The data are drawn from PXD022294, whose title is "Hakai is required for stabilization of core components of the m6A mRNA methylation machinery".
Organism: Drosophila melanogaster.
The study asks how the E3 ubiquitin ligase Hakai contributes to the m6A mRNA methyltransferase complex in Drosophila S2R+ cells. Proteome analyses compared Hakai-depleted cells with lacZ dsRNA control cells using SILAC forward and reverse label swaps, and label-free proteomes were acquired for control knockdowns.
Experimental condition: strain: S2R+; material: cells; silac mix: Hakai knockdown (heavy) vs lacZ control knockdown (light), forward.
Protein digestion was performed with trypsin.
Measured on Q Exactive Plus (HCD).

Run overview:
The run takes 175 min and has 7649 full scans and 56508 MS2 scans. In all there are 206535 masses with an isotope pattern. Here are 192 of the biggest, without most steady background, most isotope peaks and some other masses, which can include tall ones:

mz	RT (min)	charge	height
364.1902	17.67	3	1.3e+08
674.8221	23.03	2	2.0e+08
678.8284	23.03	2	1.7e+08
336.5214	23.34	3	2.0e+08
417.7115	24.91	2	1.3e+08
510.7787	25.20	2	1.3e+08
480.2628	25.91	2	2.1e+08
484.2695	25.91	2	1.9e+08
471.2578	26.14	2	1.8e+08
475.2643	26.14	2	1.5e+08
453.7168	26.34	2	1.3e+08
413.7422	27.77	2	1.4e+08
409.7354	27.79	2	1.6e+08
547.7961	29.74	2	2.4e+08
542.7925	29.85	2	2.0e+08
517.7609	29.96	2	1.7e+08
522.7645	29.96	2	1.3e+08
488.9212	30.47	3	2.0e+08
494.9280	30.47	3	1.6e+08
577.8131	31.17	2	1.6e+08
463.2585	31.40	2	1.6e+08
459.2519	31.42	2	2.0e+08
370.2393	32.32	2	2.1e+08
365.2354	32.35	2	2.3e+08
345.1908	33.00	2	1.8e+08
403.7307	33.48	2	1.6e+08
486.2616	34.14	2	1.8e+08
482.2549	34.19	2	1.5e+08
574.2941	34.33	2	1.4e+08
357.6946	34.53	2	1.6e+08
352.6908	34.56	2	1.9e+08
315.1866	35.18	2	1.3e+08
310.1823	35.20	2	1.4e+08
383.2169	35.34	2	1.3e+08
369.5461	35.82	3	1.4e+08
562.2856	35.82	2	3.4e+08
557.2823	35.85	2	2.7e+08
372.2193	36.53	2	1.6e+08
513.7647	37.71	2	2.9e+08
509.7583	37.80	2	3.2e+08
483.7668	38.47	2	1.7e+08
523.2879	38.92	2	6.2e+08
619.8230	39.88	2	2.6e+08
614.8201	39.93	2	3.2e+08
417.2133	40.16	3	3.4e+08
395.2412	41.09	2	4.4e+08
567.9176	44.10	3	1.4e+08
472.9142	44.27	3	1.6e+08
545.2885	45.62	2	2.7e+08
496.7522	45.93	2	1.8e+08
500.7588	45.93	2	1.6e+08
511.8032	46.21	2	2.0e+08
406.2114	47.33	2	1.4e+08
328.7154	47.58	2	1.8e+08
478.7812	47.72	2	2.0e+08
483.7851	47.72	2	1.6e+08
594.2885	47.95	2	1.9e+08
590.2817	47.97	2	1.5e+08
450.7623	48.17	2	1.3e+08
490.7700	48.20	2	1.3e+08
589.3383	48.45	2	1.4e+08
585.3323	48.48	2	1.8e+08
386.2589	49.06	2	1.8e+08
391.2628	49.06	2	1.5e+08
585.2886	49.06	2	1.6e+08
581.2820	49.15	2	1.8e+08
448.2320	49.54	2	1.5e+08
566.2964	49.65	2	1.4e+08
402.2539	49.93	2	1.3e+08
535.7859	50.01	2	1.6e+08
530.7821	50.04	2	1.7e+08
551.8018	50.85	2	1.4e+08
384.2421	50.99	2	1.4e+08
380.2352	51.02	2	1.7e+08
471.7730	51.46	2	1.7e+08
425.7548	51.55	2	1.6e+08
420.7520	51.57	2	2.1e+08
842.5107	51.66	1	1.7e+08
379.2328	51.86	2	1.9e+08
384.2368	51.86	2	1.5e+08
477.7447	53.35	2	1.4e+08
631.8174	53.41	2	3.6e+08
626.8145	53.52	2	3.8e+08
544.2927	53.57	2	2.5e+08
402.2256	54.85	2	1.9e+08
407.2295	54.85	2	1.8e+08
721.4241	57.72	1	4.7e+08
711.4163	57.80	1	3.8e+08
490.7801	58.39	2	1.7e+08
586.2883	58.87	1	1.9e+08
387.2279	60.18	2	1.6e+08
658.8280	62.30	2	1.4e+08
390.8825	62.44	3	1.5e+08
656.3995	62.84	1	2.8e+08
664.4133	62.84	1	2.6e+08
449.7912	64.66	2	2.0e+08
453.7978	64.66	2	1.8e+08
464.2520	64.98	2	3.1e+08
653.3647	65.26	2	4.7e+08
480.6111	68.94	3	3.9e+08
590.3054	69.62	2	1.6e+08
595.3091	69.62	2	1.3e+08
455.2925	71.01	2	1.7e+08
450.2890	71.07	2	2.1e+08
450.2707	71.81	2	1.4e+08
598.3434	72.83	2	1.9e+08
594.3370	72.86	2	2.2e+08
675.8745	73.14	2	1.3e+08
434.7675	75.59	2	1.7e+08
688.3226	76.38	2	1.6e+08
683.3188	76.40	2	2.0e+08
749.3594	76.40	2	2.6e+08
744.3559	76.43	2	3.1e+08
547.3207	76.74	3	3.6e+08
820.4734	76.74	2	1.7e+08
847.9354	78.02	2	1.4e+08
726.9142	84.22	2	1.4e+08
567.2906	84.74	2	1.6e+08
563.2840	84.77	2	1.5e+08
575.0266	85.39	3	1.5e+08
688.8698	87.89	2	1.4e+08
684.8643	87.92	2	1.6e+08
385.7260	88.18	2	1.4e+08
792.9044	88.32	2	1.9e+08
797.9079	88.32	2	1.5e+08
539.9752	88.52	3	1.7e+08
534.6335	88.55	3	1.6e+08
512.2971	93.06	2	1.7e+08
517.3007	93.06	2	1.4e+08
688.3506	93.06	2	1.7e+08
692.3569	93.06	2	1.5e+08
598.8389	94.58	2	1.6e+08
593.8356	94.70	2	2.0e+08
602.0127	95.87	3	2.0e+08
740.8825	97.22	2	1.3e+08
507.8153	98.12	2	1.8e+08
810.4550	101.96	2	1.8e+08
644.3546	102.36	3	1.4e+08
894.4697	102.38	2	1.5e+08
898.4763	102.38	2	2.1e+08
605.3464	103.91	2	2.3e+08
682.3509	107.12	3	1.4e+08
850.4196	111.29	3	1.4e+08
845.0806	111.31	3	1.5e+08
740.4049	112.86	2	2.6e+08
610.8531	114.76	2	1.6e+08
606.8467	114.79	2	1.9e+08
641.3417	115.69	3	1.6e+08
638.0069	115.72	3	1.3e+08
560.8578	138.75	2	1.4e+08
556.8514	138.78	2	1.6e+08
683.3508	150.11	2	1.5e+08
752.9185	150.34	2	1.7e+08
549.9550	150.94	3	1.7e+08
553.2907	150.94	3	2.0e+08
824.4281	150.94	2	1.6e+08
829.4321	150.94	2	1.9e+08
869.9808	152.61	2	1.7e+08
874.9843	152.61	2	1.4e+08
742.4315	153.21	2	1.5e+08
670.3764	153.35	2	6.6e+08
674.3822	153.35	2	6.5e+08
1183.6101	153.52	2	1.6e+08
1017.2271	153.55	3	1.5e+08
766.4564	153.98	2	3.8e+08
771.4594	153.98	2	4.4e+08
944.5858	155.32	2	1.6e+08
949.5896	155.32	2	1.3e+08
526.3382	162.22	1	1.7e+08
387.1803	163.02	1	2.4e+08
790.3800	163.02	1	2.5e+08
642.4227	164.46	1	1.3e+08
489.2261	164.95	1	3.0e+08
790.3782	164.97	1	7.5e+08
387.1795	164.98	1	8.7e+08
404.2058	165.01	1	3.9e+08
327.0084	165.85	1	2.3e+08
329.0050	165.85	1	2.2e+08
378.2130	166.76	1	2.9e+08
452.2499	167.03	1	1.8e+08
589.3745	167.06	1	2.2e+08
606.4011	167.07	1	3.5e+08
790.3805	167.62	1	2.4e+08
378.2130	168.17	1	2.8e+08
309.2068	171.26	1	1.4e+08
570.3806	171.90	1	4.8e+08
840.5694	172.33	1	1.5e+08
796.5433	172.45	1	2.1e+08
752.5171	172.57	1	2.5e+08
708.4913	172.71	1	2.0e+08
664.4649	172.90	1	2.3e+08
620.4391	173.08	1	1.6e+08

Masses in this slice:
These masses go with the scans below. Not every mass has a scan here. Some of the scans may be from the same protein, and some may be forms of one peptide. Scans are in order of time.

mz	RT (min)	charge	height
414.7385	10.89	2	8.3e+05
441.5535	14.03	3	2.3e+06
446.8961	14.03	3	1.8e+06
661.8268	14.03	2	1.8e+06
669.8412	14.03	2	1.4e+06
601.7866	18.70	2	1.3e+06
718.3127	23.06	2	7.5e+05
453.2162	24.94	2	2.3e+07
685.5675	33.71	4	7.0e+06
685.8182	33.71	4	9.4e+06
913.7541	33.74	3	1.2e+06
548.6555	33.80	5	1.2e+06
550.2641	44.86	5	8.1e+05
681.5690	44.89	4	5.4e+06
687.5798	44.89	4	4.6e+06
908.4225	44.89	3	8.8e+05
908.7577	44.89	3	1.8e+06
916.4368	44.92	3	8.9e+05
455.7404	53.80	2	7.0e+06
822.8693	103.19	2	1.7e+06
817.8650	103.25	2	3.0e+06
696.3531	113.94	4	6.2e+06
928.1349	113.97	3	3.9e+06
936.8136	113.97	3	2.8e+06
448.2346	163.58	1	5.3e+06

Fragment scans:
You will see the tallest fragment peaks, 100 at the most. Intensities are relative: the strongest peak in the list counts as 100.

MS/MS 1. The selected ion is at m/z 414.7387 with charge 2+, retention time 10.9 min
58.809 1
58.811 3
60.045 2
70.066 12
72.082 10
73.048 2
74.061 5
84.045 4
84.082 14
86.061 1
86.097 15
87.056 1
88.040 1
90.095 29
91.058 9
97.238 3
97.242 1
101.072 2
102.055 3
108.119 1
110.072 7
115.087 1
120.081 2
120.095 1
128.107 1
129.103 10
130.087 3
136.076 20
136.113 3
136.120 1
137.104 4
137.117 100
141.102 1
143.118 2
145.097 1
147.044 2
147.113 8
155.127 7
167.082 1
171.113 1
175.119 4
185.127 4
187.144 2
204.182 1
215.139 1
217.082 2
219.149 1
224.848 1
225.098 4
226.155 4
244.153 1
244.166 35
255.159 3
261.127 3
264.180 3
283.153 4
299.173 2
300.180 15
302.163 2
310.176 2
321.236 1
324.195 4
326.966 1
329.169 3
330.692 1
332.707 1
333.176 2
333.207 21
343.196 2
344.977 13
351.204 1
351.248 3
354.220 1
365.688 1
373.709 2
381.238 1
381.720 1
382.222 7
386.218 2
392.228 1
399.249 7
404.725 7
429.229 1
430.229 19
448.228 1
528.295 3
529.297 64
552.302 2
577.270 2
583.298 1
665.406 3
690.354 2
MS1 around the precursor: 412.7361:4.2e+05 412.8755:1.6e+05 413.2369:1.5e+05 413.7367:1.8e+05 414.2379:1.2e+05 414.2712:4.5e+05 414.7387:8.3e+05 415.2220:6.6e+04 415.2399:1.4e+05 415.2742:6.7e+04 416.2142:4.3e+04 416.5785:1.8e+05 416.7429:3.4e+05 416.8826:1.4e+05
Interpretation: YK[Label:13C(6)15N(2)]VSSAR[Label:13C(6)15N(4)] - secure
Source protein: Proline dehydrogenase 1, mitochondrial (slgA, Q04499)
Fragment matches:
- 185.127: y1
- 343.196: y3
- 430.229: y4
- 529.297: y5
- 665.406: y6
- 333.207: y6²⁺
- 300.180: b2
- 399.249: b3
- 283.153: b2-NH3
- 381.238: b3-H2O
- 382.222: b3-NH3
- 60.045: imm(S)
- 72.082: imm(V)
- 136.076: imm(Y)

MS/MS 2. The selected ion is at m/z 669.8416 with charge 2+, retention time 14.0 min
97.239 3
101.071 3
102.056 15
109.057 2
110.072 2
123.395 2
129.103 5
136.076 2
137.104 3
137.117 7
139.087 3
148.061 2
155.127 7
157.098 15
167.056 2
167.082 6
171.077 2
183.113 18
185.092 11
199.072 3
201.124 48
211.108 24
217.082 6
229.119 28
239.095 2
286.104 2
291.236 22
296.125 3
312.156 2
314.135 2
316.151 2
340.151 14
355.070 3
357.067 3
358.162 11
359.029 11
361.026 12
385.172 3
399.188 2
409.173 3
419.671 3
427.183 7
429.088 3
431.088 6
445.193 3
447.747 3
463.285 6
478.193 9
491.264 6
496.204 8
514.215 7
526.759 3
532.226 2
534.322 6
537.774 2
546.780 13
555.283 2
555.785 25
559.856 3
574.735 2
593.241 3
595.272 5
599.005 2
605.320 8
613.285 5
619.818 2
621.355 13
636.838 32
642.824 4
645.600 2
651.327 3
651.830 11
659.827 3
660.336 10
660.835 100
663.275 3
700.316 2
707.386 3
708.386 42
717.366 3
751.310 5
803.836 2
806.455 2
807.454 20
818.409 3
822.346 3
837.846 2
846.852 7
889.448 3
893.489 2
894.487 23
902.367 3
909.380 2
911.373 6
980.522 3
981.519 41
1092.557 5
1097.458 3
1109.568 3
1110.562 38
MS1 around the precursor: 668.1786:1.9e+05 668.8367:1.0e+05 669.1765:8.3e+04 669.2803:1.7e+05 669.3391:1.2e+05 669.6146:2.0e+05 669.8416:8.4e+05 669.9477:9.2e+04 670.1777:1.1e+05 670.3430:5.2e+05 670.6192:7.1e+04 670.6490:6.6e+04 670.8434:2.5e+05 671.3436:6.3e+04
Interpretation: EVESSVSSAGDK[Label:13C(6)15N(2)]K[Label:13C(6)15N(2)] - secure
Source protein: Proline dehydrogenase 1, mitochondrial (slgA, Q04499)
Fragment matches:
- 155.127: y1
- 291.236: y2
- 463.285: y4
- 534.322: y5
- 621.355: y6
- 708.386: y7
- 807.454: y8
- 894.487: y9
- 447.747: y9²⁺
- 981.519: y10
- 491.264: y10²⁺
- 1110.562: y11
- 555.785: y11²⁺
- 605.320: y12²⁺
- 229.119: b2
- 358.162: b3
- 445.193: b4
- 532.226: b5
- 137.117: y1-H2O
- 1092.557: y11-H2O
- 546.780: y11-H2O²⁺
- 211.108: b2-H2O
- 340.151: b3-H2O
- 427.183: b4-H2O
- 514.215: b5-H2O
- 613.285: b6-H2O
- 700.316: b7-H2O
- 102.056: a1
- 201.124: a2
- 660.835: prec-H2O²⁺
- 199.072: internal ES-H2O
- 217.082: internal ES
- 316.151: internal VES

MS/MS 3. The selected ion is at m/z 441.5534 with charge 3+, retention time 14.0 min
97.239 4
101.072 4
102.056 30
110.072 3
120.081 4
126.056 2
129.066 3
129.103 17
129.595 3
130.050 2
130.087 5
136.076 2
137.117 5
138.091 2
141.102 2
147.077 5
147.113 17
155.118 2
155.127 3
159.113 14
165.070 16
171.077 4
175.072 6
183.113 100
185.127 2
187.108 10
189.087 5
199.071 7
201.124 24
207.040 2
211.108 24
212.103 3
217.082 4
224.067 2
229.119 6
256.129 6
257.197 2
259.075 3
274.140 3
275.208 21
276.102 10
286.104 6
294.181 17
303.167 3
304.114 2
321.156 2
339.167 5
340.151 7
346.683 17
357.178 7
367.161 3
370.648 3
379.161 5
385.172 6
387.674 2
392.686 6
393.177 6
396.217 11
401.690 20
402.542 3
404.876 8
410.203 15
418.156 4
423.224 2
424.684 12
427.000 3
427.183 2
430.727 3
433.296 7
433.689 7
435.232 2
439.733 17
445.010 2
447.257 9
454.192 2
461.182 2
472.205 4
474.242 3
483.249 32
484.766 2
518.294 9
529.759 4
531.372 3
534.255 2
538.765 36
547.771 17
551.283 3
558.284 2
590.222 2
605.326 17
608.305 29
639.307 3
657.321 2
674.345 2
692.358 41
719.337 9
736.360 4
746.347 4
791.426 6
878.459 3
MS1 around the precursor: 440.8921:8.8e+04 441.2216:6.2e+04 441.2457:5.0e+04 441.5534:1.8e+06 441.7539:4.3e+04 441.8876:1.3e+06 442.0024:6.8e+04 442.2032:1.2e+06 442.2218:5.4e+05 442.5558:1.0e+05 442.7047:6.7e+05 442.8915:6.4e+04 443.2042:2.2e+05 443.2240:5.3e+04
Relative to scan 2, the neutral mass is about 16.03 Da lighter. Recurring here: that scan's b2. Shifted by that mass: scan 2's y2 to 275.208, y4 to 447.257, y5 to 518.294, y6 to 605.326, y7 to 692.358.
Interpretation: EVESSVSSAGDKK - secure
Source protein: Proline dehydrogenase 1, mitochondrial (slgA, Q04499)
Fragment matches:
- 147.113: y1
- 275.208: y2
- 447.257: y4
- 518.294: y5
- 605.326: y6
- 303.167: y6²⁺
- 692.358: y7
- 346.683: y7²⁺
- 791.426: y8
- 396.217: y8²⁺
- 878.459: y9
- 439.733: y9²⁺
- 483.249: y10²⁺
- 547.771: y11²⁺
- 229.119: b2
- 129.103: y1-H2O
- 130.087: y1-NH3
- 257.197: y2-H2O
- 129.595: y2-NH3²⁺
- 187.108: y3-NH3²⁺
- 674.345: y7-H2O
- 430.727: y9-H2O²⁺
- 474.242: y10-H2O²⁺
- 538.765: y11-H2O²⁺
- 211.108: b2-H2O
- 340.151: b3-H2O
- 427.183: b4-H2O
- 102.056: a1
- 201.124: a2
- 101.072: internal AG-CO
- 129.066: internal AG
- 147.077: internal SS-CO
- 175.072: internal SS
- 189.087: internal ES-CO
- 199.071: internal ES-H2O
- 217.082: internal ES
- 256.129: internal SSV-H2O
- 274.140: internal SSV
- 286.104: internal ESS-H2O
- 304.114: internal ESS

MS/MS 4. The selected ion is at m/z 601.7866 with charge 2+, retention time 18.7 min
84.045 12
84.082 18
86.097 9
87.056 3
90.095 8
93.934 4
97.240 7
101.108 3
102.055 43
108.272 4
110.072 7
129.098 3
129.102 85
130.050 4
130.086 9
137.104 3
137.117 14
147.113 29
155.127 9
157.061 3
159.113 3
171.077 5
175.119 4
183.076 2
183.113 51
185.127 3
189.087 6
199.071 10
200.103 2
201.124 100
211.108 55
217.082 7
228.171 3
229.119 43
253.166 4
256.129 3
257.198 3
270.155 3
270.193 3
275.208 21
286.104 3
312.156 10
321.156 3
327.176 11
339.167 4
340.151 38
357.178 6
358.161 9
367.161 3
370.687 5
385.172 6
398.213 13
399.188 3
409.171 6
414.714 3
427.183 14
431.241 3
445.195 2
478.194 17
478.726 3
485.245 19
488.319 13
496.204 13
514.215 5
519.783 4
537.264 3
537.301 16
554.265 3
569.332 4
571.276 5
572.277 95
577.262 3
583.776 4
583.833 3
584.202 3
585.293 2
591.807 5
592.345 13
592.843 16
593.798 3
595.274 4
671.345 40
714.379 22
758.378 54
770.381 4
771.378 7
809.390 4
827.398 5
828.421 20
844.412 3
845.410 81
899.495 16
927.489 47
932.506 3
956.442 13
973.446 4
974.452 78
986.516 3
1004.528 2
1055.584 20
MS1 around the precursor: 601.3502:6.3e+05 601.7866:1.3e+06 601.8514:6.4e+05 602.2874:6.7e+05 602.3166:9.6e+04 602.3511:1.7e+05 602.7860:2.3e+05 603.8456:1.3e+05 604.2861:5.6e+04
Against scan 2, this peptide measures about 136.11 Da lighter. Recurring here: scan 2's b2, b3, b4 and y1. Moved by the same mass: scan 2's y4 to 327.176 (y3 here), y5 to 398.213 (y4 here), y6 to 485.245 (y5 here), y7 to 572.277 (y6 here), y8 to 671.345 (y7 here).
Interpretation: EVESSVSSAGDK[Label:13C(6)15N(2)] - secure
Source protein: Proline dehydrogenase 1, mitochondrial (slgA, Q04499)
Fragment matches:
- 155.127: y1
- 270.155: y2
- 327.176: y3
- 398.213: y4
- 485.245: y5
- 572.277: y6
- 671.345: y7
- 758.378: y8
- 845.410: y9
- 974.452: y10
- 537.264: y11²⁺
- 229.119: b2
- 358.161: b3
- 445.195: b4
- 137.117: y1-H2O
- 554.265: y6-H2O
- 370.687: y8-H2O²⁺
- 827.398: y9-H2O
- 956.442: y10-H2O
- 478.726: y10-H2O²⁺
- 211.108: b2-H2O
- 340.151: b3-H2O
- 427.183: b4-H2O
- 514.215: b5-H2O
- 102.055: a1
- 201.124: a2
- 189.087: internal ES-CO
- 199.071: internal ES-H2O
- 217.082: internal ES
- 84.045: imm(E-H2O)

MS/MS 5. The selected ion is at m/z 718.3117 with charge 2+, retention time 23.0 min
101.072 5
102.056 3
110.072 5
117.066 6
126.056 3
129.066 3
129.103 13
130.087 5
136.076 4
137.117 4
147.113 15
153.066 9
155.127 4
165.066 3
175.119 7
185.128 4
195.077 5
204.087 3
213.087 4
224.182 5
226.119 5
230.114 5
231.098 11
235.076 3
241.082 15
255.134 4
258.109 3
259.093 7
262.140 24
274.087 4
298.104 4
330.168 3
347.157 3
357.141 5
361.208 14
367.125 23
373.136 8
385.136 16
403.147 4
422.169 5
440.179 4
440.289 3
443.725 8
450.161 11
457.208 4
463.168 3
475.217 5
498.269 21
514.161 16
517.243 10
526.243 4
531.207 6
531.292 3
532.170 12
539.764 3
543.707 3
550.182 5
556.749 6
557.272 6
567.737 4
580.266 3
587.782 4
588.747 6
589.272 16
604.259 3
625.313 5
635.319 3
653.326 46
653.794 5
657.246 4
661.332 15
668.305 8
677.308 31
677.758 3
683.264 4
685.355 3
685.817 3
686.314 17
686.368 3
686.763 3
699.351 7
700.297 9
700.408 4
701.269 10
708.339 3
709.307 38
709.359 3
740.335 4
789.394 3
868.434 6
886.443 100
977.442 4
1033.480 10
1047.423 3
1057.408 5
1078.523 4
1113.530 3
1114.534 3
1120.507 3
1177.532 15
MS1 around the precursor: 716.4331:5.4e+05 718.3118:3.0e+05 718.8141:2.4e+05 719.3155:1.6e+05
Interpretation: EEGSM[Oxidation]PQYHVDK - secure
Source protein: Proline dehydrogenase 1, mitochondrial (slgA, Q04499)
Fragment matches:
- 147.113: y1
- 262.140: y2
- 361.208: y3
- 498.269: y4
- 661.332: y5
- 789.394: y6
- 886.443: y7
- 443.725: y7²⁺
- 1033.480: y8
- 517.243: y8²⁺
- 1120.507: y9
- 1177.532: y10
- 589.272: y10²⁺
- 653.794: y11²⁺
- 259.093: b2
- 403.147: b4
- 550.182: b5
- 129.103: y1-H2O
- 130.087: y1-NH3
- 868.434: y7-H2O
- 1113.530: y10-CH4SO
- 557.272: y10-CH4SO²⁺
- 580.266: y10-H2O²⁺
- 241.082: b2-H2O
- 298.104: b3-H2O
- 385.136: b4-H2O
- 532.170: b5-H2O
- 1057.408: b9-H2O
- 102.056: a1
- 231.098: a2
- 686.314: prec-CH4SO²⁺
- 709.307: prec-H2O²⁺
- 226.119: internal PQ
- 235.076: internal SM[Oxidation]
- 526.243: internal PQYH
- 625.313: internal PQYHV
- 740.335: internal PQYHVD
- 101.072: imm(Q)
- 110.072: imm(H)
- 136.076: imm(Y)
- 1114.534: y10-CH4SO+i

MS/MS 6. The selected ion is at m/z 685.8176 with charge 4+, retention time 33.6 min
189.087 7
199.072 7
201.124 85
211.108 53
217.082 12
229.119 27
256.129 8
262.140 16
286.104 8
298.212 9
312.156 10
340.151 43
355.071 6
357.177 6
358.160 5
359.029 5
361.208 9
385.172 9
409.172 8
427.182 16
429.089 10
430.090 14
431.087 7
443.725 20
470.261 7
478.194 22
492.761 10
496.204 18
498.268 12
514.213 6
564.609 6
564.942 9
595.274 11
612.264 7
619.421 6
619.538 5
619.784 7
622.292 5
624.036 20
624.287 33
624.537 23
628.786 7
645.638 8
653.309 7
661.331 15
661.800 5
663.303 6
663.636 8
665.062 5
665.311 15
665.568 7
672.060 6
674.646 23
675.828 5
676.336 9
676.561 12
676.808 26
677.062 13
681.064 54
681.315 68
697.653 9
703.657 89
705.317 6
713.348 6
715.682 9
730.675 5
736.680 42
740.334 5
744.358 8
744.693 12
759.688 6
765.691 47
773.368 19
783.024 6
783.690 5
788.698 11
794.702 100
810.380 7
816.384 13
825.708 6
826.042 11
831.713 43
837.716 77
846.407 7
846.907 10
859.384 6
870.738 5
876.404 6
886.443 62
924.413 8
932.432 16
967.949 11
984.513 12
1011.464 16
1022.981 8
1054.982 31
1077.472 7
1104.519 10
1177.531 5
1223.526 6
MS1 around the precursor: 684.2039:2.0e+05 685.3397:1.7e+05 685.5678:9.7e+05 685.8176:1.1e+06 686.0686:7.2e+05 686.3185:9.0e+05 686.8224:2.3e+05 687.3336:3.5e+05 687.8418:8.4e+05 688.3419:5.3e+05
Interpretation: EVESSVSSAGDKKEEGSM[Oxidation]PQYHVDK at M+1 - secure
Source protein: Proline dehydrogenase 1, mitochondrial (slgA, Q04499)
Fragment matches:
- 262.140: y2
- 361.208: y3
- 498.268: y4
- 661.331: y5
- 886.443: y7
- 443.725: y7²⁺
- 1177.531: y10
- 846.407: y14²⁺
- 564.609: y14³⁺
- 932.432: y16²⁺
- 967.949: y17²⁺
- 645.638: y17³⁺
- 1011.464: y18²⁺
- 674.646: y18³⁺
- 1054.982: y19²⁺
- 703.657: y19³⁺
- 1104.519: y20²⁺
- 736.680: y20³⁺
- 765.691: y21³⁺
- 794.702: y22³⁺
- 837.716: y23³⁺
- 870.738: y24³⁺
- 653.309: y24⁴⁺
- 229.119: b2
- 358.160: b3
- 876.404: b9
- 810.380: b16²⁺
- 1022.981: y19-CH4SO²⁺
- 211.108: b2-H2O
- 340.151: b3-H2O
- 427.182: b4-H2O
- 514.213: b5-H2O
- 201.124: a2
- 681.064: prec-H2O⁴⁺
- 681.315: prec-NH3⁴⁺
- 189.087: internal ES-CO
- 199.072: internal ES-H2O
- 217.082: internal ES
- 740.334: internal PQYHVD
- 564.942: y14³⁺+i
- 846.907: y14²⁺+i

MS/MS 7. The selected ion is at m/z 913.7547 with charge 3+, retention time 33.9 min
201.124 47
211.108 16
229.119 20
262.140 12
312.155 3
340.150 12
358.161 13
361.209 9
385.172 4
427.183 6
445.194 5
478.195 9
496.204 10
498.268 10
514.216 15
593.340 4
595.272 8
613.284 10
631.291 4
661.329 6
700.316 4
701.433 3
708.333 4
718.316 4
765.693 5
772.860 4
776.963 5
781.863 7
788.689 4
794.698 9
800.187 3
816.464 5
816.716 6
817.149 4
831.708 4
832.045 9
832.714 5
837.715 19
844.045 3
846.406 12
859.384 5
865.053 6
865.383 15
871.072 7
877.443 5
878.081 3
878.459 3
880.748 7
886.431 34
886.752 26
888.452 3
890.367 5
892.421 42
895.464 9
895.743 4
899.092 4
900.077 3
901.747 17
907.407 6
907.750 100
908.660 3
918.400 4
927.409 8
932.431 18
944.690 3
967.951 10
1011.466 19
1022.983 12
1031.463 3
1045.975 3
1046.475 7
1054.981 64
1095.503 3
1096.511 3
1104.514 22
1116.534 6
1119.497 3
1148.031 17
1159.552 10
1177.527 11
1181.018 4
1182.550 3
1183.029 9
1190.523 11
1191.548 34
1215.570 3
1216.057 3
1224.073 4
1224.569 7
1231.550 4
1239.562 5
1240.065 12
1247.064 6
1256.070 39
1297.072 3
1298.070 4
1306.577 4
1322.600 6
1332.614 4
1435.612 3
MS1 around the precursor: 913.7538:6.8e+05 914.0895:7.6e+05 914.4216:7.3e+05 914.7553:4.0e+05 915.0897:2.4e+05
Relative to scan 5, this peptide measures about 1303.63 Da heavier. The peaks in common include scan 5's y2, y3, y4, y5 and y10.
Interpretation: EVESSVSSAGDKKEEGSM[Oxidation]PQYHVDK - secure
Source protein: Proline dehydrogenase 1, mitochondrial (slgA, Q04499)
Fragment matches:
- 262.140: y2
- 361.209: y3
- 498.268: y4
- 661.329: y5
- 1177.527: y10
- 1306.577: y11
- 1435.612: y12
- 846.406: y14²⁺
- 932.431: y16²⁺
- 967.951: y17²⁺
- 1011.466: y18²⁺
- 1054.981: y19²⁺
- 1104.514: y20²⁺
- 1148.031: y21²⁺
- 1191.548: y22²⁺
- 794.698: y22³⁺
- 1256.070: y23²⁺
- 837.715: y23³⁺
- 229.119: b2
- 358.161: b3
- 445.194: b4
- 631.291: b6
- 781.863: b15²⁺
- 927.409: b18²⁺
- 1239.562: b23²⁺
- 1297.072: b24²⁺
- 1022.983: y19-CH4SO²⁺
- 1045.975: y19-H2O²⁺
- 1046.475: y19-NH3²⁺
- 1095.503: y20-H2O²⁺
- 1159.552: y22-CH4SO²⁺
- 1182.550: y22-H2O²⁺
- 1183.029: y22-NH3²⁺
- 1224.073: y23-CH4SO²⁺
- 1247.064: y23-H2O²⁺
- 211.108: b2-H2O
- 340.150: b3-H2O
- 427.183: b4-H2O
- 514.216: b5-H2O
- 613.284: b6-H2O
- 700.316: b7-H2O
- 708.333: b14-H2O²⁺
- 772.860: b15-H2O²⁺
- 918.400: b18-H2O²⁺
- 1181.018: b22-H2O²⁺
- 201.124: a2
- 892.421: prec-CH4SO³⁺
- 907.750: prec-H2O³⁺
- 1224.569: y23-CH4SO²⁺+i
- 1240.065: b23²⁺+i

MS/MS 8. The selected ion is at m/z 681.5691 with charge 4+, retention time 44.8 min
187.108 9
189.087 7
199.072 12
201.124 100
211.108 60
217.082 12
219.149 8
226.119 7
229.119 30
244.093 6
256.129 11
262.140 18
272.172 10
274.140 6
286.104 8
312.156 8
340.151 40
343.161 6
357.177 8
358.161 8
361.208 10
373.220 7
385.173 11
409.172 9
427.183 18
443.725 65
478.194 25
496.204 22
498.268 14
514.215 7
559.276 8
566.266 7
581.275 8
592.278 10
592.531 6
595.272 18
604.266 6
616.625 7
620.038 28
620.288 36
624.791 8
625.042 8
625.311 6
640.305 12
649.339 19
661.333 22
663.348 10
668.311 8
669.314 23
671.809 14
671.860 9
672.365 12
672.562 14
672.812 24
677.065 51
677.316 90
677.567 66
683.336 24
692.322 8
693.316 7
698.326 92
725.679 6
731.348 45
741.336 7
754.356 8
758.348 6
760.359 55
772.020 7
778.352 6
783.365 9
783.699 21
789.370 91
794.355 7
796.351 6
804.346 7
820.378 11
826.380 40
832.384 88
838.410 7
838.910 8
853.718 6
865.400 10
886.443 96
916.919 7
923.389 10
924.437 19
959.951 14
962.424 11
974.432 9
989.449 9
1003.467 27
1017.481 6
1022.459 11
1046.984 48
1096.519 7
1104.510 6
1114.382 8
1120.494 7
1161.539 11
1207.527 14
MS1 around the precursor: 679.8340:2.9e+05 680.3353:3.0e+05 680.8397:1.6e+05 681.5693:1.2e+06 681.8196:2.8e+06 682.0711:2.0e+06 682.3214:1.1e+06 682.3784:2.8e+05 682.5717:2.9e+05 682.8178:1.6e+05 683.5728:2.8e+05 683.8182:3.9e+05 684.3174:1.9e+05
Against scan 7, the neutral mass is about 15.99 Da lighter. Shared peaks include that scan's b2, b3, y2, y3, y4 and y5. Moved by the same mass, divided by the ion's charge: scan 7's y10 to 1161.539, y14²⁺ to 838.410, y16²⁺ to 924.437, y17²⁺ to 959.951, y18²⁺ to 1003.467.
Interpretation: EVESSVSSAGDKKEEGSMPQYHVDK - secure
Source protein: Proline dehydrogenase 1, mitochondrial (slgA, Q04499)
Fragment matches:
- 262.140: y2
- 361.208: y3
- 498.268: y4
- 661.333: y5
- 886.443: y7
- 443.725: y7²⁺
- 1017.481: y8
- 1104.510: y9
- 1161.539: y10
- 581.275: y10²⁺
- 838.410: y14²⁺
- 559.276: y14³⁺
- 924.437: y16²⁺
- 616.625: y16³⁺
- 959.951: y17²⁺
- 640.305: y17³⁺
- 1003.467: y18²⁺
- 669.314: y18³⁺
- 1046.984: y19²⁺
- 698.326: y19³⁺
- 1096.519: y20²⁺
- 731.348: y20³⁺
- 760.359: y21³⁺
- 789.370: y22³⁺
- 592.278: y22⁴⁺
- 832.384: y23³⁺
- 865.400: y24³⁺
- 229.119: b2
- 358.161: b3
- 211.108: b2-H2O
- 340.151: b3-H2O
- 427.183: b4-H2O
- 514.215: b5-H2O
- 201.124: a2
- 677.065: prec-H2O⁴⁺
- 677.316: prec-NH3⁴⁺
- 187.108: internal SV
- 189.087: internal ES-CO
- 199.072: internal ES-H2O
- 217.082: internal ES
- 226.119: internal PQ
- 244.093: internal AGD
- 256.129: internal SSV-H2O
- 274.140: internal SSV
- 625.311: internal PQYHV
- 592.531: y22⁴⁺+i
- 677.567: prec-NH3⁴⁺+i
- 838.910: y14²⁺+i

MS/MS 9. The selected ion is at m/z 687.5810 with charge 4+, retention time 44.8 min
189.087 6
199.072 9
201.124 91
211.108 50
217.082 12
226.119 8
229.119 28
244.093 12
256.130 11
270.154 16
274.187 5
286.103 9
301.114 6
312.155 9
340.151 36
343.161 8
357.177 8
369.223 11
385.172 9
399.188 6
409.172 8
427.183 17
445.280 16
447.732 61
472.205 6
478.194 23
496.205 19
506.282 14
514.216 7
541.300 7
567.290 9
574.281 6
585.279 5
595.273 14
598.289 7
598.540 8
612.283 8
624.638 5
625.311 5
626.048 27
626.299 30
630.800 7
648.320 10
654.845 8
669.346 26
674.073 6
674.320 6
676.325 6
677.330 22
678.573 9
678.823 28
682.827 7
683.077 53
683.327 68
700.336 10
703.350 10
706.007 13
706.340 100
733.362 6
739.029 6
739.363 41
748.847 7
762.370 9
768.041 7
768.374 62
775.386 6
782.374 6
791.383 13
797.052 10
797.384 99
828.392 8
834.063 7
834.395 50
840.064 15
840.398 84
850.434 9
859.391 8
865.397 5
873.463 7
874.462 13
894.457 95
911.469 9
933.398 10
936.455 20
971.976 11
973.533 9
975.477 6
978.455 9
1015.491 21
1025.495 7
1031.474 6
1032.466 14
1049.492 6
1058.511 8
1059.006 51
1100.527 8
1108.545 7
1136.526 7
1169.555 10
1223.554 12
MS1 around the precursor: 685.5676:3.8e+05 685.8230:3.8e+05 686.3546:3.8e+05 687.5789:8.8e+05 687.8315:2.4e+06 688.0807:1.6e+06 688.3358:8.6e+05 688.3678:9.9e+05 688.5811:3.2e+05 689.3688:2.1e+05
Compared with scan 8, this peptide measures about 24.05 Da heavier. Shared peaks include scan 8's b2. Moved by the same mass, divided by the ion's charge: scan 8's y14²⁺ to 850.434, y14³⁺ to 567.290, y16²⁺ to 936.455, y16³⁺ to 624.638, y17²⁺ to 971.976.
Interpretation: EVESSVSSAGDK[Label:13C(6)15N(2)]K[Label:13C(6)15N(2)]EEGSMPQYHVDK[Label:13C(6)15N(2)] - secure
Source protein: Proline dehydrogenase 1, mitochondrial (slgA, Q04499)
Fragment matches:
- 270.154: y2
- 369.223: y3
- 506.282: y4
- 669.346: y5
- 894.457: y7
- 447.732: y7²⁺
- 1025.495: y8
- 1169.555: y10
- 585.279: y10²⁺
- 782.374: y13²⁺
- 850.434: y14²⁺
- 567.290: y14³⁺
- 936.455: y16²⁺
- 624.638: y16³⁺
- 971.976: y17²⁺
- 648.320: y17³⁺
- 1015.491: y18²⁺
- 677.330: y18³⁺
- 1059.006: y19²⁺
- 706.340: y19³⁺
- 1108.545: y20²⁺
- 739.363: y20³⁺
- 768.374: y21³⁺
- 797.384: y22³⁺
- 598.289: y22⁴⁺
- 840.398: y23³⁺
- 229.119: b2
- 211.108: b2-H2O
- 340.151: b3-H2O
- 427.183: b4-H2O
- 514.216: b5-H2O
- 1031.474: b20-NH3²⁺
- 201.124: a2
- 683.077: prec-H2O⁴⁺
- 683.327: prec-NH3⁴⁺
- 189.087: internal ES-CO
- 199.072: internal ES-H2O
- 217.082: internal ES
- 226.119: internal PQ
- 244.093: internal AGD
- 625.311: internal PQYHV
- 598.540: y22⁴⁺+i

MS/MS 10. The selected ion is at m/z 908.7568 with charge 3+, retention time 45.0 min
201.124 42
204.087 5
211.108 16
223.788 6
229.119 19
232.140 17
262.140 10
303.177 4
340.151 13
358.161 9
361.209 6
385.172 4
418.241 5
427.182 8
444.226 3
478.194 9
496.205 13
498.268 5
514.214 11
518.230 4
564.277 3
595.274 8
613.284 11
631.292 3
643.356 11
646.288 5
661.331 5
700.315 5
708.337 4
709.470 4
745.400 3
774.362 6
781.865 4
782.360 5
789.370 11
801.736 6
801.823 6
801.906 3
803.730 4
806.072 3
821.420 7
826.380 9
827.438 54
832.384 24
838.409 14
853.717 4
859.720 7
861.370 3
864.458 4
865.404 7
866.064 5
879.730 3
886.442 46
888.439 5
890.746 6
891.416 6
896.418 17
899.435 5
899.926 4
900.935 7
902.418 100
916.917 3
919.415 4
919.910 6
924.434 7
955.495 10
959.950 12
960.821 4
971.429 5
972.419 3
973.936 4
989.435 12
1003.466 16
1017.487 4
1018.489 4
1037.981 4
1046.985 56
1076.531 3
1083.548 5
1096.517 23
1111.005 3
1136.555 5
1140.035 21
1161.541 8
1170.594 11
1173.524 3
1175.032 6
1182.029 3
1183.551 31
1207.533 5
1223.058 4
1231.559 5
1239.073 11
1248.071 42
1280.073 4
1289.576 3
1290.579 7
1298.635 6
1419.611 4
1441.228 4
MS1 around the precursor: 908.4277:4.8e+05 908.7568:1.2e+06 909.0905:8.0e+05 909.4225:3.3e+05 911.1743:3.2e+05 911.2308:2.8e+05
Interpretation: EVESSVSSAGDKKEEGSMPQYHVDK at M+1 - secure
Source protein: Proline dehydrogenase 1, mitochondrial (slgA, Q04499)
Fragment matches:
- 262.140: y2
- 361.209: y3
- 498.268: y4
- 661.331: y5
- 886.442: y7
- 1017.487: y8
- 1161.541: y10
- 1290.579: y11
- 1419.611: y12
- 774.362: y13²⁺
- 838.409: y14²⁺
- 924.434: y16²⁺
- 959.950: y17²⁺
- 1003.466: y18²⁺
- 1046.985: y19²⁺
- 1096.517: y20²⁺
- 1140.035: y21²⁺
- 1183.551: y22²⁺
- 789.370: y22³⁺
- 1248.071: y23²⁺
- 832.384: y23³⁺
- 865.404: y24³⁺
- 229.119: b2
- 358.161: b3
- 631.292: b6
- 781.865: b15²⁺
- 919.415: b18²⁺
- 1182.029: b22²⁺
- 1231.559: b23²⁺
- 1037.981: y19-H2O²⁺
- 1175.032: y22-NH3²⁺
- 1239.073: y23-H2O²⁺
- 211.108: b2-H2O
- 340.151: b3-H2O
- 427.182: b4-H2O
- 514.214: b5-H2O
- 613.284: b6-H2O
- 700.315: b7-H2O
- 708.337: b14-H2O²⁺
- 1173.524: b22-NH3²⁺
- 1223.058: b23-NH3²⁺
- 1280.073: b24-H2O²⁺
- 201.124: a2
- 902.418: prec-H2O³⁺
- 782.360: b15²⁺+i
- 919.910: b18²⁺+i
- 1018.489: y8+i

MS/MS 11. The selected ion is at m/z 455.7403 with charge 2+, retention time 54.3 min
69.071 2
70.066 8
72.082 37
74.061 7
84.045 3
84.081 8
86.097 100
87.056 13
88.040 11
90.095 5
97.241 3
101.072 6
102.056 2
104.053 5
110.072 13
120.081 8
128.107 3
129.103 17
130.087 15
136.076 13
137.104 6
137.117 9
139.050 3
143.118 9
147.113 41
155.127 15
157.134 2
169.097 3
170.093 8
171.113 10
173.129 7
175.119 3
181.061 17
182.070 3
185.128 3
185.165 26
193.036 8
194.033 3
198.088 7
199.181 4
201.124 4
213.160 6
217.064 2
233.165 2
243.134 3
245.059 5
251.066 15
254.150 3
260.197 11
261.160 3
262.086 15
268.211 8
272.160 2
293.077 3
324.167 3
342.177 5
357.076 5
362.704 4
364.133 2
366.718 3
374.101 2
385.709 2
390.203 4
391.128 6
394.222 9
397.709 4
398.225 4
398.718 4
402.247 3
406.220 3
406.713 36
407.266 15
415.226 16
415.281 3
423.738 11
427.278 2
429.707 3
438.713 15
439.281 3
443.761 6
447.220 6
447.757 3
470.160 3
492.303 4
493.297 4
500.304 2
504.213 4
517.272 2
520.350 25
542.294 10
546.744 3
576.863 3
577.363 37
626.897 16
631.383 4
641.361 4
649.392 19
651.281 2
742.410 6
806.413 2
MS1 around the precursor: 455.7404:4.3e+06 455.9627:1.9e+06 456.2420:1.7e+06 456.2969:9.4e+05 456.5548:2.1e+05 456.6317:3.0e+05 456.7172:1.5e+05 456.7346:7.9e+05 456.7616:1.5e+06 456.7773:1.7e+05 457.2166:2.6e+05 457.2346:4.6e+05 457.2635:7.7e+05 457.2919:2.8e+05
Interpretation: NM[Oxidation]EIFIK - secure
Source protein: Proline dehydrogenase 1, mitochondrial (slgA, Q04499)
Fragment matches:
- 147.113: y1
- 260.197: y2
- 407.266: y3
- 520.350: y4
- 649.392: y5
- 398.718: y6²⁺
- 262.086: b2
- 391.128: b3
- 504.213: b4
- 651.281: b5
- 129.103: y1-H2O
- 130.087: y1-NH3
- 631.383: y5-H2O
- 366.718: y6-CH4SO²⁺
- 390.203: y6-NH3²⁺
- 198.088: b2-CH4SO
- 245.059: b2-NH3
- 374.101: b3-NH3
- 87.056: a1
- 423.738: prec-CH4SO²⁺
- 84.045: imm(E-H2O)
- 84.081: imm(K-NH3)
- 86.097: imm(L/I)
- 102.056: imm(E)
- 104.053: imm(M)
- 120.081: imm(F)

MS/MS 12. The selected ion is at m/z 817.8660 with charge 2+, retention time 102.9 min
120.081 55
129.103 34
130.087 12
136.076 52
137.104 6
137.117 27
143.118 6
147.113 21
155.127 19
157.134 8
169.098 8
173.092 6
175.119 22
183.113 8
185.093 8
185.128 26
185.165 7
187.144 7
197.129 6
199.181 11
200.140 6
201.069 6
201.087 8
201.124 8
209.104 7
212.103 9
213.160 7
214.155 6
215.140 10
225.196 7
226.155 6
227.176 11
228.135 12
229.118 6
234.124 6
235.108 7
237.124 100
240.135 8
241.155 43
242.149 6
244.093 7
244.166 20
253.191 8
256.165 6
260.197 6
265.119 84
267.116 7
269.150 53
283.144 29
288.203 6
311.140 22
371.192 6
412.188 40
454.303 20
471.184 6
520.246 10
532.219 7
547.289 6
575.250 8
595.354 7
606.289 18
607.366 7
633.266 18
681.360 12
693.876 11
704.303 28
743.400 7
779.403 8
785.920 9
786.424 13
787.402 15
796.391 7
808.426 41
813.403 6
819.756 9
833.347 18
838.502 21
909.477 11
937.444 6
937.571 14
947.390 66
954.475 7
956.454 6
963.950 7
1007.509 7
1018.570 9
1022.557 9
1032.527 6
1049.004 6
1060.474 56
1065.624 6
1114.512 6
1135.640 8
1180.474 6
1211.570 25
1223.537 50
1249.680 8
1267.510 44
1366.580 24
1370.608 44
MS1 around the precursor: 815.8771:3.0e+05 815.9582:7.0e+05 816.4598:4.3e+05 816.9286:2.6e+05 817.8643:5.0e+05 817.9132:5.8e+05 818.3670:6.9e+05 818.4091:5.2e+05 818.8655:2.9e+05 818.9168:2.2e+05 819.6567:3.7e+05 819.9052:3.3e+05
Interpretation: TYFYLNEATC[Nethylmaleimide]ER - secure
Source protein: Proline dehydrogenase 1, mitochondrial (slgA, Q04499)
Fragment matches:
- 175.119: y1
- 532.219: y3
- 633.266: y4
- 704.303: y5
- 833.347: y6
- 947.390: y7
- 1060.474: y8
- 1223.537: y9
- 1370.608: y10
- 265.119: b2
- 412.188: b3
- 575.250: b4
- 237.124: a2
- 120.081: imm(F)
- 136.076: imm(Y)

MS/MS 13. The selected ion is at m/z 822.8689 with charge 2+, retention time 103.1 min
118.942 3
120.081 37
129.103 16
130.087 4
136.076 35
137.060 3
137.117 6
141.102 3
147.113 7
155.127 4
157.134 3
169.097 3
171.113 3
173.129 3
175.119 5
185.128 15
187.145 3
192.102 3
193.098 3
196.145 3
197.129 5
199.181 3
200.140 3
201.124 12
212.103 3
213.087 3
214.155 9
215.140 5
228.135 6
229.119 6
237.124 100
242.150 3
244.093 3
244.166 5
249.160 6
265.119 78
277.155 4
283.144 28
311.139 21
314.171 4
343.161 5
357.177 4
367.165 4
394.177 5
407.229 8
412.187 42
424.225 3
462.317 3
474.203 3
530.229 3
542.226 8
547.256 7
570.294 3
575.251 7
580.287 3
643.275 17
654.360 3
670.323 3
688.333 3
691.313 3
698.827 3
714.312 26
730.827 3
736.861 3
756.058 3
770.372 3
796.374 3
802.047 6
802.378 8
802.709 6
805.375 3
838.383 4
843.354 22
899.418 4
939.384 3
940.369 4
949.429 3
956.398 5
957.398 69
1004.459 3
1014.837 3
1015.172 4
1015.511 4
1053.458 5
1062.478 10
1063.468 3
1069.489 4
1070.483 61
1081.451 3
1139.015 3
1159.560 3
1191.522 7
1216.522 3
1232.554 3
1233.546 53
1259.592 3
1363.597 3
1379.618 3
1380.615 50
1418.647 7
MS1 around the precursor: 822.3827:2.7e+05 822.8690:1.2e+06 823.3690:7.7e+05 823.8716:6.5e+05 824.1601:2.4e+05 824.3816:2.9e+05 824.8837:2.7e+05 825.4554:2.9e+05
Against scan 12, this peptide measures about 10.01 Da heavier. The peaks in common include that scan's b2, b3 and b4. Moved by the same mass: scan 12's y1 to 185.128, y3 to 542.226, y4 to 643.275, y5 to 714.312, y6 to 843.354.
Interpretation: TYFYLNEATC[Nethylmaleimide]ER[Label:13C(6)15N(4)] - secure
Source protein: Proline dehydrogenase 1, mitochondrial (slgA, Q04499)
Fragment matches:
- 185.128: y1
- 314.171: y2
- 542.226: y3
- 643.275: y4
- 714.312: y5
- 843.354: y6
- 957.398: y7
- 1070.483: y8
- 1233.546: y9
- 1380.615: y10
- 265.119: b2
- 412.187: b3
- 575.251: b4
- 688.333: b5
- 802.378: b6
- 939.384: y7-H2O
- 940.369: y7-NH3
- 1053.458: y8-NH3
- 1216.522: y9-NH3
- 1363.597: y10-NH3
- 394.177: b3-H2O
- 670.323: b5-H2O
- 237.124: a2
- 547.256: a4
- 200.140: internal LN-CO
- 228.135: internal LN
- 244.093: internal NE
- 249.160: internal YL-CO
- 277.155: internal YL
- 283.144: internal YF-CO
- 311.139: internal YF
- 357.177: internal LNE
- 424.225: internal FYL
- 474.203: internal YFY
- 120.081: imm(F)
- 136.076: imm(Y)

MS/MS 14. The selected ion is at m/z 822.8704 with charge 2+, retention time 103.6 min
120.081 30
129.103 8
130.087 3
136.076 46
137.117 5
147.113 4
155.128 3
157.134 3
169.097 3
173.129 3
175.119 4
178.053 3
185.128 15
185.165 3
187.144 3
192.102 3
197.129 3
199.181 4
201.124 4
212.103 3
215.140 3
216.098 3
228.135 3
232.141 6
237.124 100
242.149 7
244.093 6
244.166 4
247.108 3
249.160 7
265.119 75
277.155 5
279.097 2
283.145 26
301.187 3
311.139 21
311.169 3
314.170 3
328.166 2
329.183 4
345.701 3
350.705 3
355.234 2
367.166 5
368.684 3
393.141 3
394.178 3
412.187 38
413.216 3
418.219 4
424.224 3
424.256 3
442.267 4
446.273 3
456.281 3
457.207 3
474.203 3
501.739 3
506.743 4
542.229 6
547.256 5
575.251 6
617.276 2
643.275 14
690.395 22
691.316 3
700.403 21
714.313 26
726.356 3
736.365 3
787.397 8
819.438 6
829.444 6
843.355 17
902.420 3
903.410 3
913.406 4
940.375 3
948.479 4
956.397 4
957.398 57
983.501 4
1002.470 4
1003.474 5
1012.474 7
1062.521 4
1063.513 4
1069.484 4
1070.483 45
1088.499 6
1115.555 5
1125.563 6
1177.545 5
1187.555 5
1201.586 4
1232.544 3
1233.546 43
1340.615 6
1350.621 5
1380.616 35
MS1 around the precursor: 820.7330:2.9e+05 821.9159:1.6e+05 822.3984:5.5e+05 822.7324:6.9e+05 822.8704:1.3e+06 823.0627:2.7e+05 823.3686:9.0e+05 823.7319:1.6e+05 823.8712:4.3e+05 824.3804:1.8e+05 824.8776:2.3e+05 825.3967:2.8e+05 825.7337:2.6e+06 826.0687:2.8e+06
The same precursor as scan 13 and at about the same time. Shared peaks include scan 13's y3, y4, y5, y6, y7, y8, y9 and y10.
Interpretation: TYFYLNEATC[Nethylmaleimide]ER[Label:13C(6)15N(4)] - secure
Source protein: Proline dehydrogenase 1, mitochondrial (slgA, Q04499)
Fragment matches:
- 185.128: y1
- 314.170: y2
- 542.229: y3
- 643.275: y4
- 714.313: y5
- 843.355: y6
- 957.398: y7
- 1070.483: y8
- 1233.546: y9
- 617.276: y9²⁺
- 1380.616: y10
- 265.119: b2
- 412.187: b3
- 575.251: b4
- 940.375: y7-NH3
- 247.108: b2-H2O
- 394.178: b3-H2O
- 913.406: b7-H2O
- 237.124: a2
- 547.256: a4
- 216.098: internal NE-CO
- 228.135: internal LN
- 244.093: internal NE
- 249.160: internal YL-CO
- 277.155: internal YL
- 283.145: internal YF-CO
- 311.139: internal YF
- 424.224: internal FYL
- 474.203: internal YFY
- 120.081: imm(F)
- 136.076: imm(Y)

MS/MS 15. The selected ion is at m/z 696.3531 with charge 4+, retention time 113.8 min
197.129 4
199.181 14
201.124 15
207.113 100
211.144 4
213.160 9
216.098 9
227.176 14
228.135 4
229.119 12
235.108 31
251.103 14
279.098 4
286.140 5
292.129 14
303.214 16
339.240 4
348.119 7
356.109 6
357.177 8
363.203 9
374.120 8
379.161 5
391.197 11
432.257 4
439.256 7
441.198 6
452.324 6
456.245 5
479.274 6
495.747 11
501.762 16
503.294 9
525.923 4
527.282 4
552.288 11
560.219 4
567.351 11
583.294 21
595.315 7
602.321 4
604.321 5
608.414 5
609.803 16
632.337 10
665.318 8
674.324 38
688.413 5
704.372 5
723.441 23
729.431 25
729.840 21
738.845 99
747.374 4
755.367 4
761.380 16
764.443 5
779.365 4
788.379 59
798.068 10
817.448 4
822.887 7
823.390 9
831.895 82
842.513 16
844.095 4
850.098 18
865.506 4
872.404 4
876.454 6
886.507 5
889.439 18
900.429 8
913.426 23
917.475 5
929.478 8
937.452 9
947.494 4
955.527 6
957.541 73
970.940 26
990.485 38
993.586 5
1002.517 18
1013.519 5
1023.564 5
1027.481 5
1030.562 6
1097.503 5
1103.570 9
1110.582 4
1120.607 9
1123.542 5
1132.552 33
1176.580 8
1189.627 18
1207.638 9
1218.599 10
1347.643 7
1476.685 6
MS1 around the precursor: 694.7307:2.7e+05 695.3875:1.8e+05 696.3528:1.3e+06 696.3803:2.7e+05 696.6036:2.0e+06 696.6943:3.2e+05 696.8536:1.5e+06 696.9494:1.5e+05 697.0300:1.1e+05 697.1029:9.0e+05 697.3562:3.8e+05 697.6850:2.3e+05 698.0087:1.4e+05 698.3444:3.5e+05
Interpretation: SFGVKPILDYSVEEDITQEEAEKR - secure
Source protein: Proline dehydrogenase 1, mitochondrial (slgA, Q04499)
Fragment matches:
- 303.214: y2
- 432.257: y3
- 503.294: y4
- 632.337: y5
- 761.380: y6
- 889.439: y7
- 990.485: y8
- 495.747: y8²⁺
- 1103.570: y9
- 552.288: y9²⁺
- 1218.599: y10
- 609.803: y10²⁺
- 1347.643: y11
- 674.324: y11²⁺
- 1476.685: y12
- 738.845: y12²⁺
- 788.379: y13²⁺
- 525.923: y13³⁺
- 831.895: y14²⁺
- 913.426: y15²⁺
- 970.940: y16²⁺
- 1027.481: y17²⁺
- 1132.552: y19²⁺
- 755.367: y19³⁺
- 798.068: y20³⁺
- 850.098: y22³⁺
- 235.108: b2
- 292.129: b3
- 391.197: b4
- 729.431: b7
- 842.513: b8
- 957.541: b9
- 479.274: b9²⁺
- 1120.607: b10
- 1207.638: b11
- 604.321: b11²⁺
- 872.404: y7-NH3
- 665.318: y11-H2O²⁺
- 729.840: y12-H2O²⁺
- 822.887: y14-H2O²⁺
- 1123.542: y19-H2O²⁺
- 1189.627: b11-H2O
- 595.315: b11-H2O²⁺
- 207.113: a2
- 363.203: a4
- 199.181: internal IL-CO
- 201.124: internal LD-CO
- 211.144: internal PI
- 227.176: internal IL
- 229.119: internal LD
- 251.103: internal YS
- 279.098: internal DY
- 339.240: internal KPI
- 356.109: internal EED-H2O
- 374.120: internal EED
- 439.256: internal PILD
- 452.324: internal KPIL
- 602.321: internal PILDY
- 823.390: y14-H2O²⁺+i

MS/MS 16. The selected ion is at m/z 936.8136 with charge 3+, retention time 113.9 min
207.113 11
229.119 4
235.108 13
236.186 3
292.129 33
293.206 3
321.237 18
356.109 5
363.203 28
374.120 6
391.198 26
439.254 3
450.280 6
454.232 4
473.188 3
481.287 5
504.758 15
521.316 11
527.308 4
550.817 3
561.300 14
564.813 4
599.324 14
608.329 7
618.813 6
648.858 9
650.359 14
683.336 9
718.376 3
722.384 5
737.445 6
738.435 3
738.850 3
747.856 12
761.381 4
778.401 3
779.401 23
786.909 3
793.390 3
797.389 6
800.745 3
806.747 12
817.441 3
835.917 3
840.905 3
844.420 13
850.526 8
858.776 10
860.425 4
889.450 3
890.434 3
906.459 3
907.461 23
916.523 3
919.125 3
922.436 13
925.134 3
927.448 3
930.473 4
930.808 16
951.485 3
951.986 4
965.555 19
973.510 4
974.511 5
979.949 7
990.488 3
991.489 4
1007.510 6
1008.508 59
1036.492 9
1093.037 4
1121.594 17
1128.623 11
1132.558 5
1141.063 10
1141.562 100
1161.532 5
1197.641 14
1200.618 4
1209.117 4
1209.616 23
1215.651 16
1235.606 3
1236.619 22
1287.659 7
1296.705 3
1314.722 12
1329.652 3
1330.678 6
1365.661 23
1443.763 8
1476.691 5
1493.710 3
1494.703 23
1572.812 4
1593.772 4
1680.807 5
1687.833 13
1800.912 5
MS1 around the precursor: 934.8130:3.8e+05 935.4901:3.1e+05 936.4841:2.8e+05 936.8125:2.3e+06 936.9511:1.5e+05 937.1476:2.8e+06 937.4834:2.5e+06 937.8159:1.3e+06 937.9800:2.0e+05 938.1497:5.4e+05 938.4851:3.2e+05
Compared with scan 15, this peptide measures about 26.04 Da heavier. Shared peaks include scan 15's b2, b3 and b4. Shifted by that mass, divided by the ion's charge: scan 15's y22³⁺ to 858.776.
Interpretation: SFGVK[Label:13C(6)15N(2)]PILDYSVEEDITQEEAEK[Label:13C(6)15N(2)]R[Label:13C(6)15N(4)] - secure
Source protein: Proline dehydrogenase 1, mitochondrial (slgA, Q04499)
Fragment matches:
- 321.237: y2
- 450.280: y3
- 521.316: y4
- 650.359: y5
- 779.401: y6
- 907.461: y7
- 454.232: y7²⁺
- 1008.508: y8
- 504.758: y8²⁺
- 1121.594: y9
- 561.300: y9²⁺
- 1236.619: y10
- 618.813: y10²⁺
- 1365.661: y11
- 683.336: y11²⁺
- 1494.703: y12
- 747.856: y12²⁺
- 1593.772: y13
- 797.389: y13²⁺
- 1680.807: y14
- 840.905: y14²⁺
- 922.436: y15²⁺
- 979.949: y16²⁺
- 1036.492: y17²⁺
- 1093.037: y18²⁺
- 1141.562: y19²⁺
- 1209.616: y20²⁺
- 1287.659: y22²⁺
- 858.776: y22³⁺
- 235.108: b2
- 292.129: b3
- 391.198: b4
- 527.308: b5
- 737.445: b7
- 850.526: b8
- 965.555: b9
- 1128.623: b10
- 564.813: b10²⁺
- 1215.651: b11
- 608.329: b11²⁺
- 1314.722: b12
- 1443.763: b13
- 722.384: b13²⁺
- 1572.812: b14
- 786.909: b14²⁺
- 1687.833: b15
- 844.420: b15²⁺
- 1800.912: b16
- 951.485: b17²⁺
- 889.450: y7-H2O
- 890.434: y7-NH3
- 990.488: y8-H2O
- 991.489: y8-NH3
- 1476.691: y12-H2O
- 738.850: y12-H2O²⁺
- 1132.558: y19-H2O²⁺
- 1200.618: y20-H2O²⁺
- 1197.641: b11-H2O
- 599.324: b11-H2O²⁺
- 1296.705: b12-H2O
- 648.858: b12-H2O²⁺
- 207.113: a2
- 363.203: a4
- 930.808: prec-H2O³⁺
- 229.119: internal LD
- 236.186: internal VK[Label:13C(6)15N(2)]
- 293.206: internal GVK[Label:13C(6)15N(2)]
- 356.109: internal EED-H2O
- 374.120: internal EED
- 439.254: internal PILD
- 473.188: internal VEED
- 951.986: b17²⁺+i

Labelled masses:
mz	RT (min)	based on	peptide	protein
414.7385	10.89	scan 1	YK[Label:13C(6)15N(2)]VSSAR[Label:13C(6)15N(4)]	slgA
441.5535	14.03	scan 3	EVESSVSSAGDKK	slgA
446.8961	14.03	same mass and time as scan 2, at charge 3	EVESSVSSAGDK[Label:13C(6)15N(2)]K[Label:13C(6)15N(2)]	slgA
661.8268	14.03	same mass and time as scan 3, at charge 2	EVESSVSSAGDKK	slgA
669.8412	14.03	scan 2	EVESSVSSAGDK[Label:13C(6)15N(2)]K[Label:13C(6)15N(2)]	slgA
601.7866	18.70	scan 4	EVESSVSSAGDK[Label:13C(6)15N(2)]	slgA
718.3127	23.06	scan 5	EEGSM[Oxidation]PQYHVDK	slgA
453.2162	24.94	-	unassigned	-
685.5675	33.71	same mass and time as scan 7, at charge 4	EVESSVSSAGDKKEEGSM[Oxidation]PQYHVDK	slgA
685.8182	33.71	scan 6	EVESSVSSAGDKKEEGSM[Oxidation]PQYHVDK at M+1	slgA
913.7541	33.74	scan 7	EVESSVSSAGDKKEEGSM[Oxidation]PQYHVDK	slgA
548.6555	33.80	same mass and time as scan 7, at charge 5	EVESSVSSAGDKKEEGSM[Oxidation]PQYHVDK	slgA
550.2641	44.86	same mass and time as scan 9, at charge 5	EVESSVSSAGDK[Label:13C(6)15N(2)]K[Label:13C(6)15N(2)]EEGSMPQYHVDK[Label:13C(6)15N(2)]	slgA
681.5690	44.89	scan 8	EVESSVSSAGDKKEEGSMPQYHVDK	slgA
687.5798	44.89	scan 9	EVESSVSSAGDK[Label:13C(6)15N(2)]K[Label:13C(6)15N(2)]EEGSMPQYHVDK[Label:13C(6)15N(2)]	slgA
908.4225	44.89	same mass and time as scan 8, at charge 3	EVESSVSSAGDKKEEGSMPQYHVDK	slgA
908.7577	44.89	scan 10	EVESSVSSAGDKKEEGSMPQYHVDK at M+1	slgA
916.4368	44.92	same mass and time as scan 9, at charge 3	EVESSVSSAGDK[Label:13C(6)15N(2)]K[Label:13C(6)15N(2)]EEGSMPQYHVDK[Label:13C(6)15N(2)]	slgA
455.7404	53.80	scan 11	NM[Oxidation]EIFIK	slgA
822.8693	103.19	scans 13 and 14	TYFYLNEATC[Nethylmaleimide]ER[Label:13C(6)15N(4)]	slgA
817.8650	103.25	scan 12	TYFYLNEATC[Nethylmaleimide]ER	slgA
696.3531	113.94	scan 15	SFGVKPILDYSVEEDITQEEAEKR	slgA
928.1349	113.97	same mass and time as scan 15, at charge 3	SFGVKPILDYSVEEDITQEEAEKR	slgA
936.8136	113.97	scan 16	SFGVK[Label:13C(6)15N(2)]PILDYSVEEDITQEEAEK[Label:13C(6)15N(2)]R[Label:13C(6)15N(4)]	slgA
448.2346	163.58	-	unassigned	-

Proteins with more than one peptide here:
- Scans 1, 2, 3, 4, 5, 6, 7, 8, 9, 10, 11, 12, 13, 14, 15 and 16: 8 peptides of Proline dehydrogenase 1, mitochondrial (slgA, Q04499). These scans cover residues 198-246 and 253-278 of its 681 residues.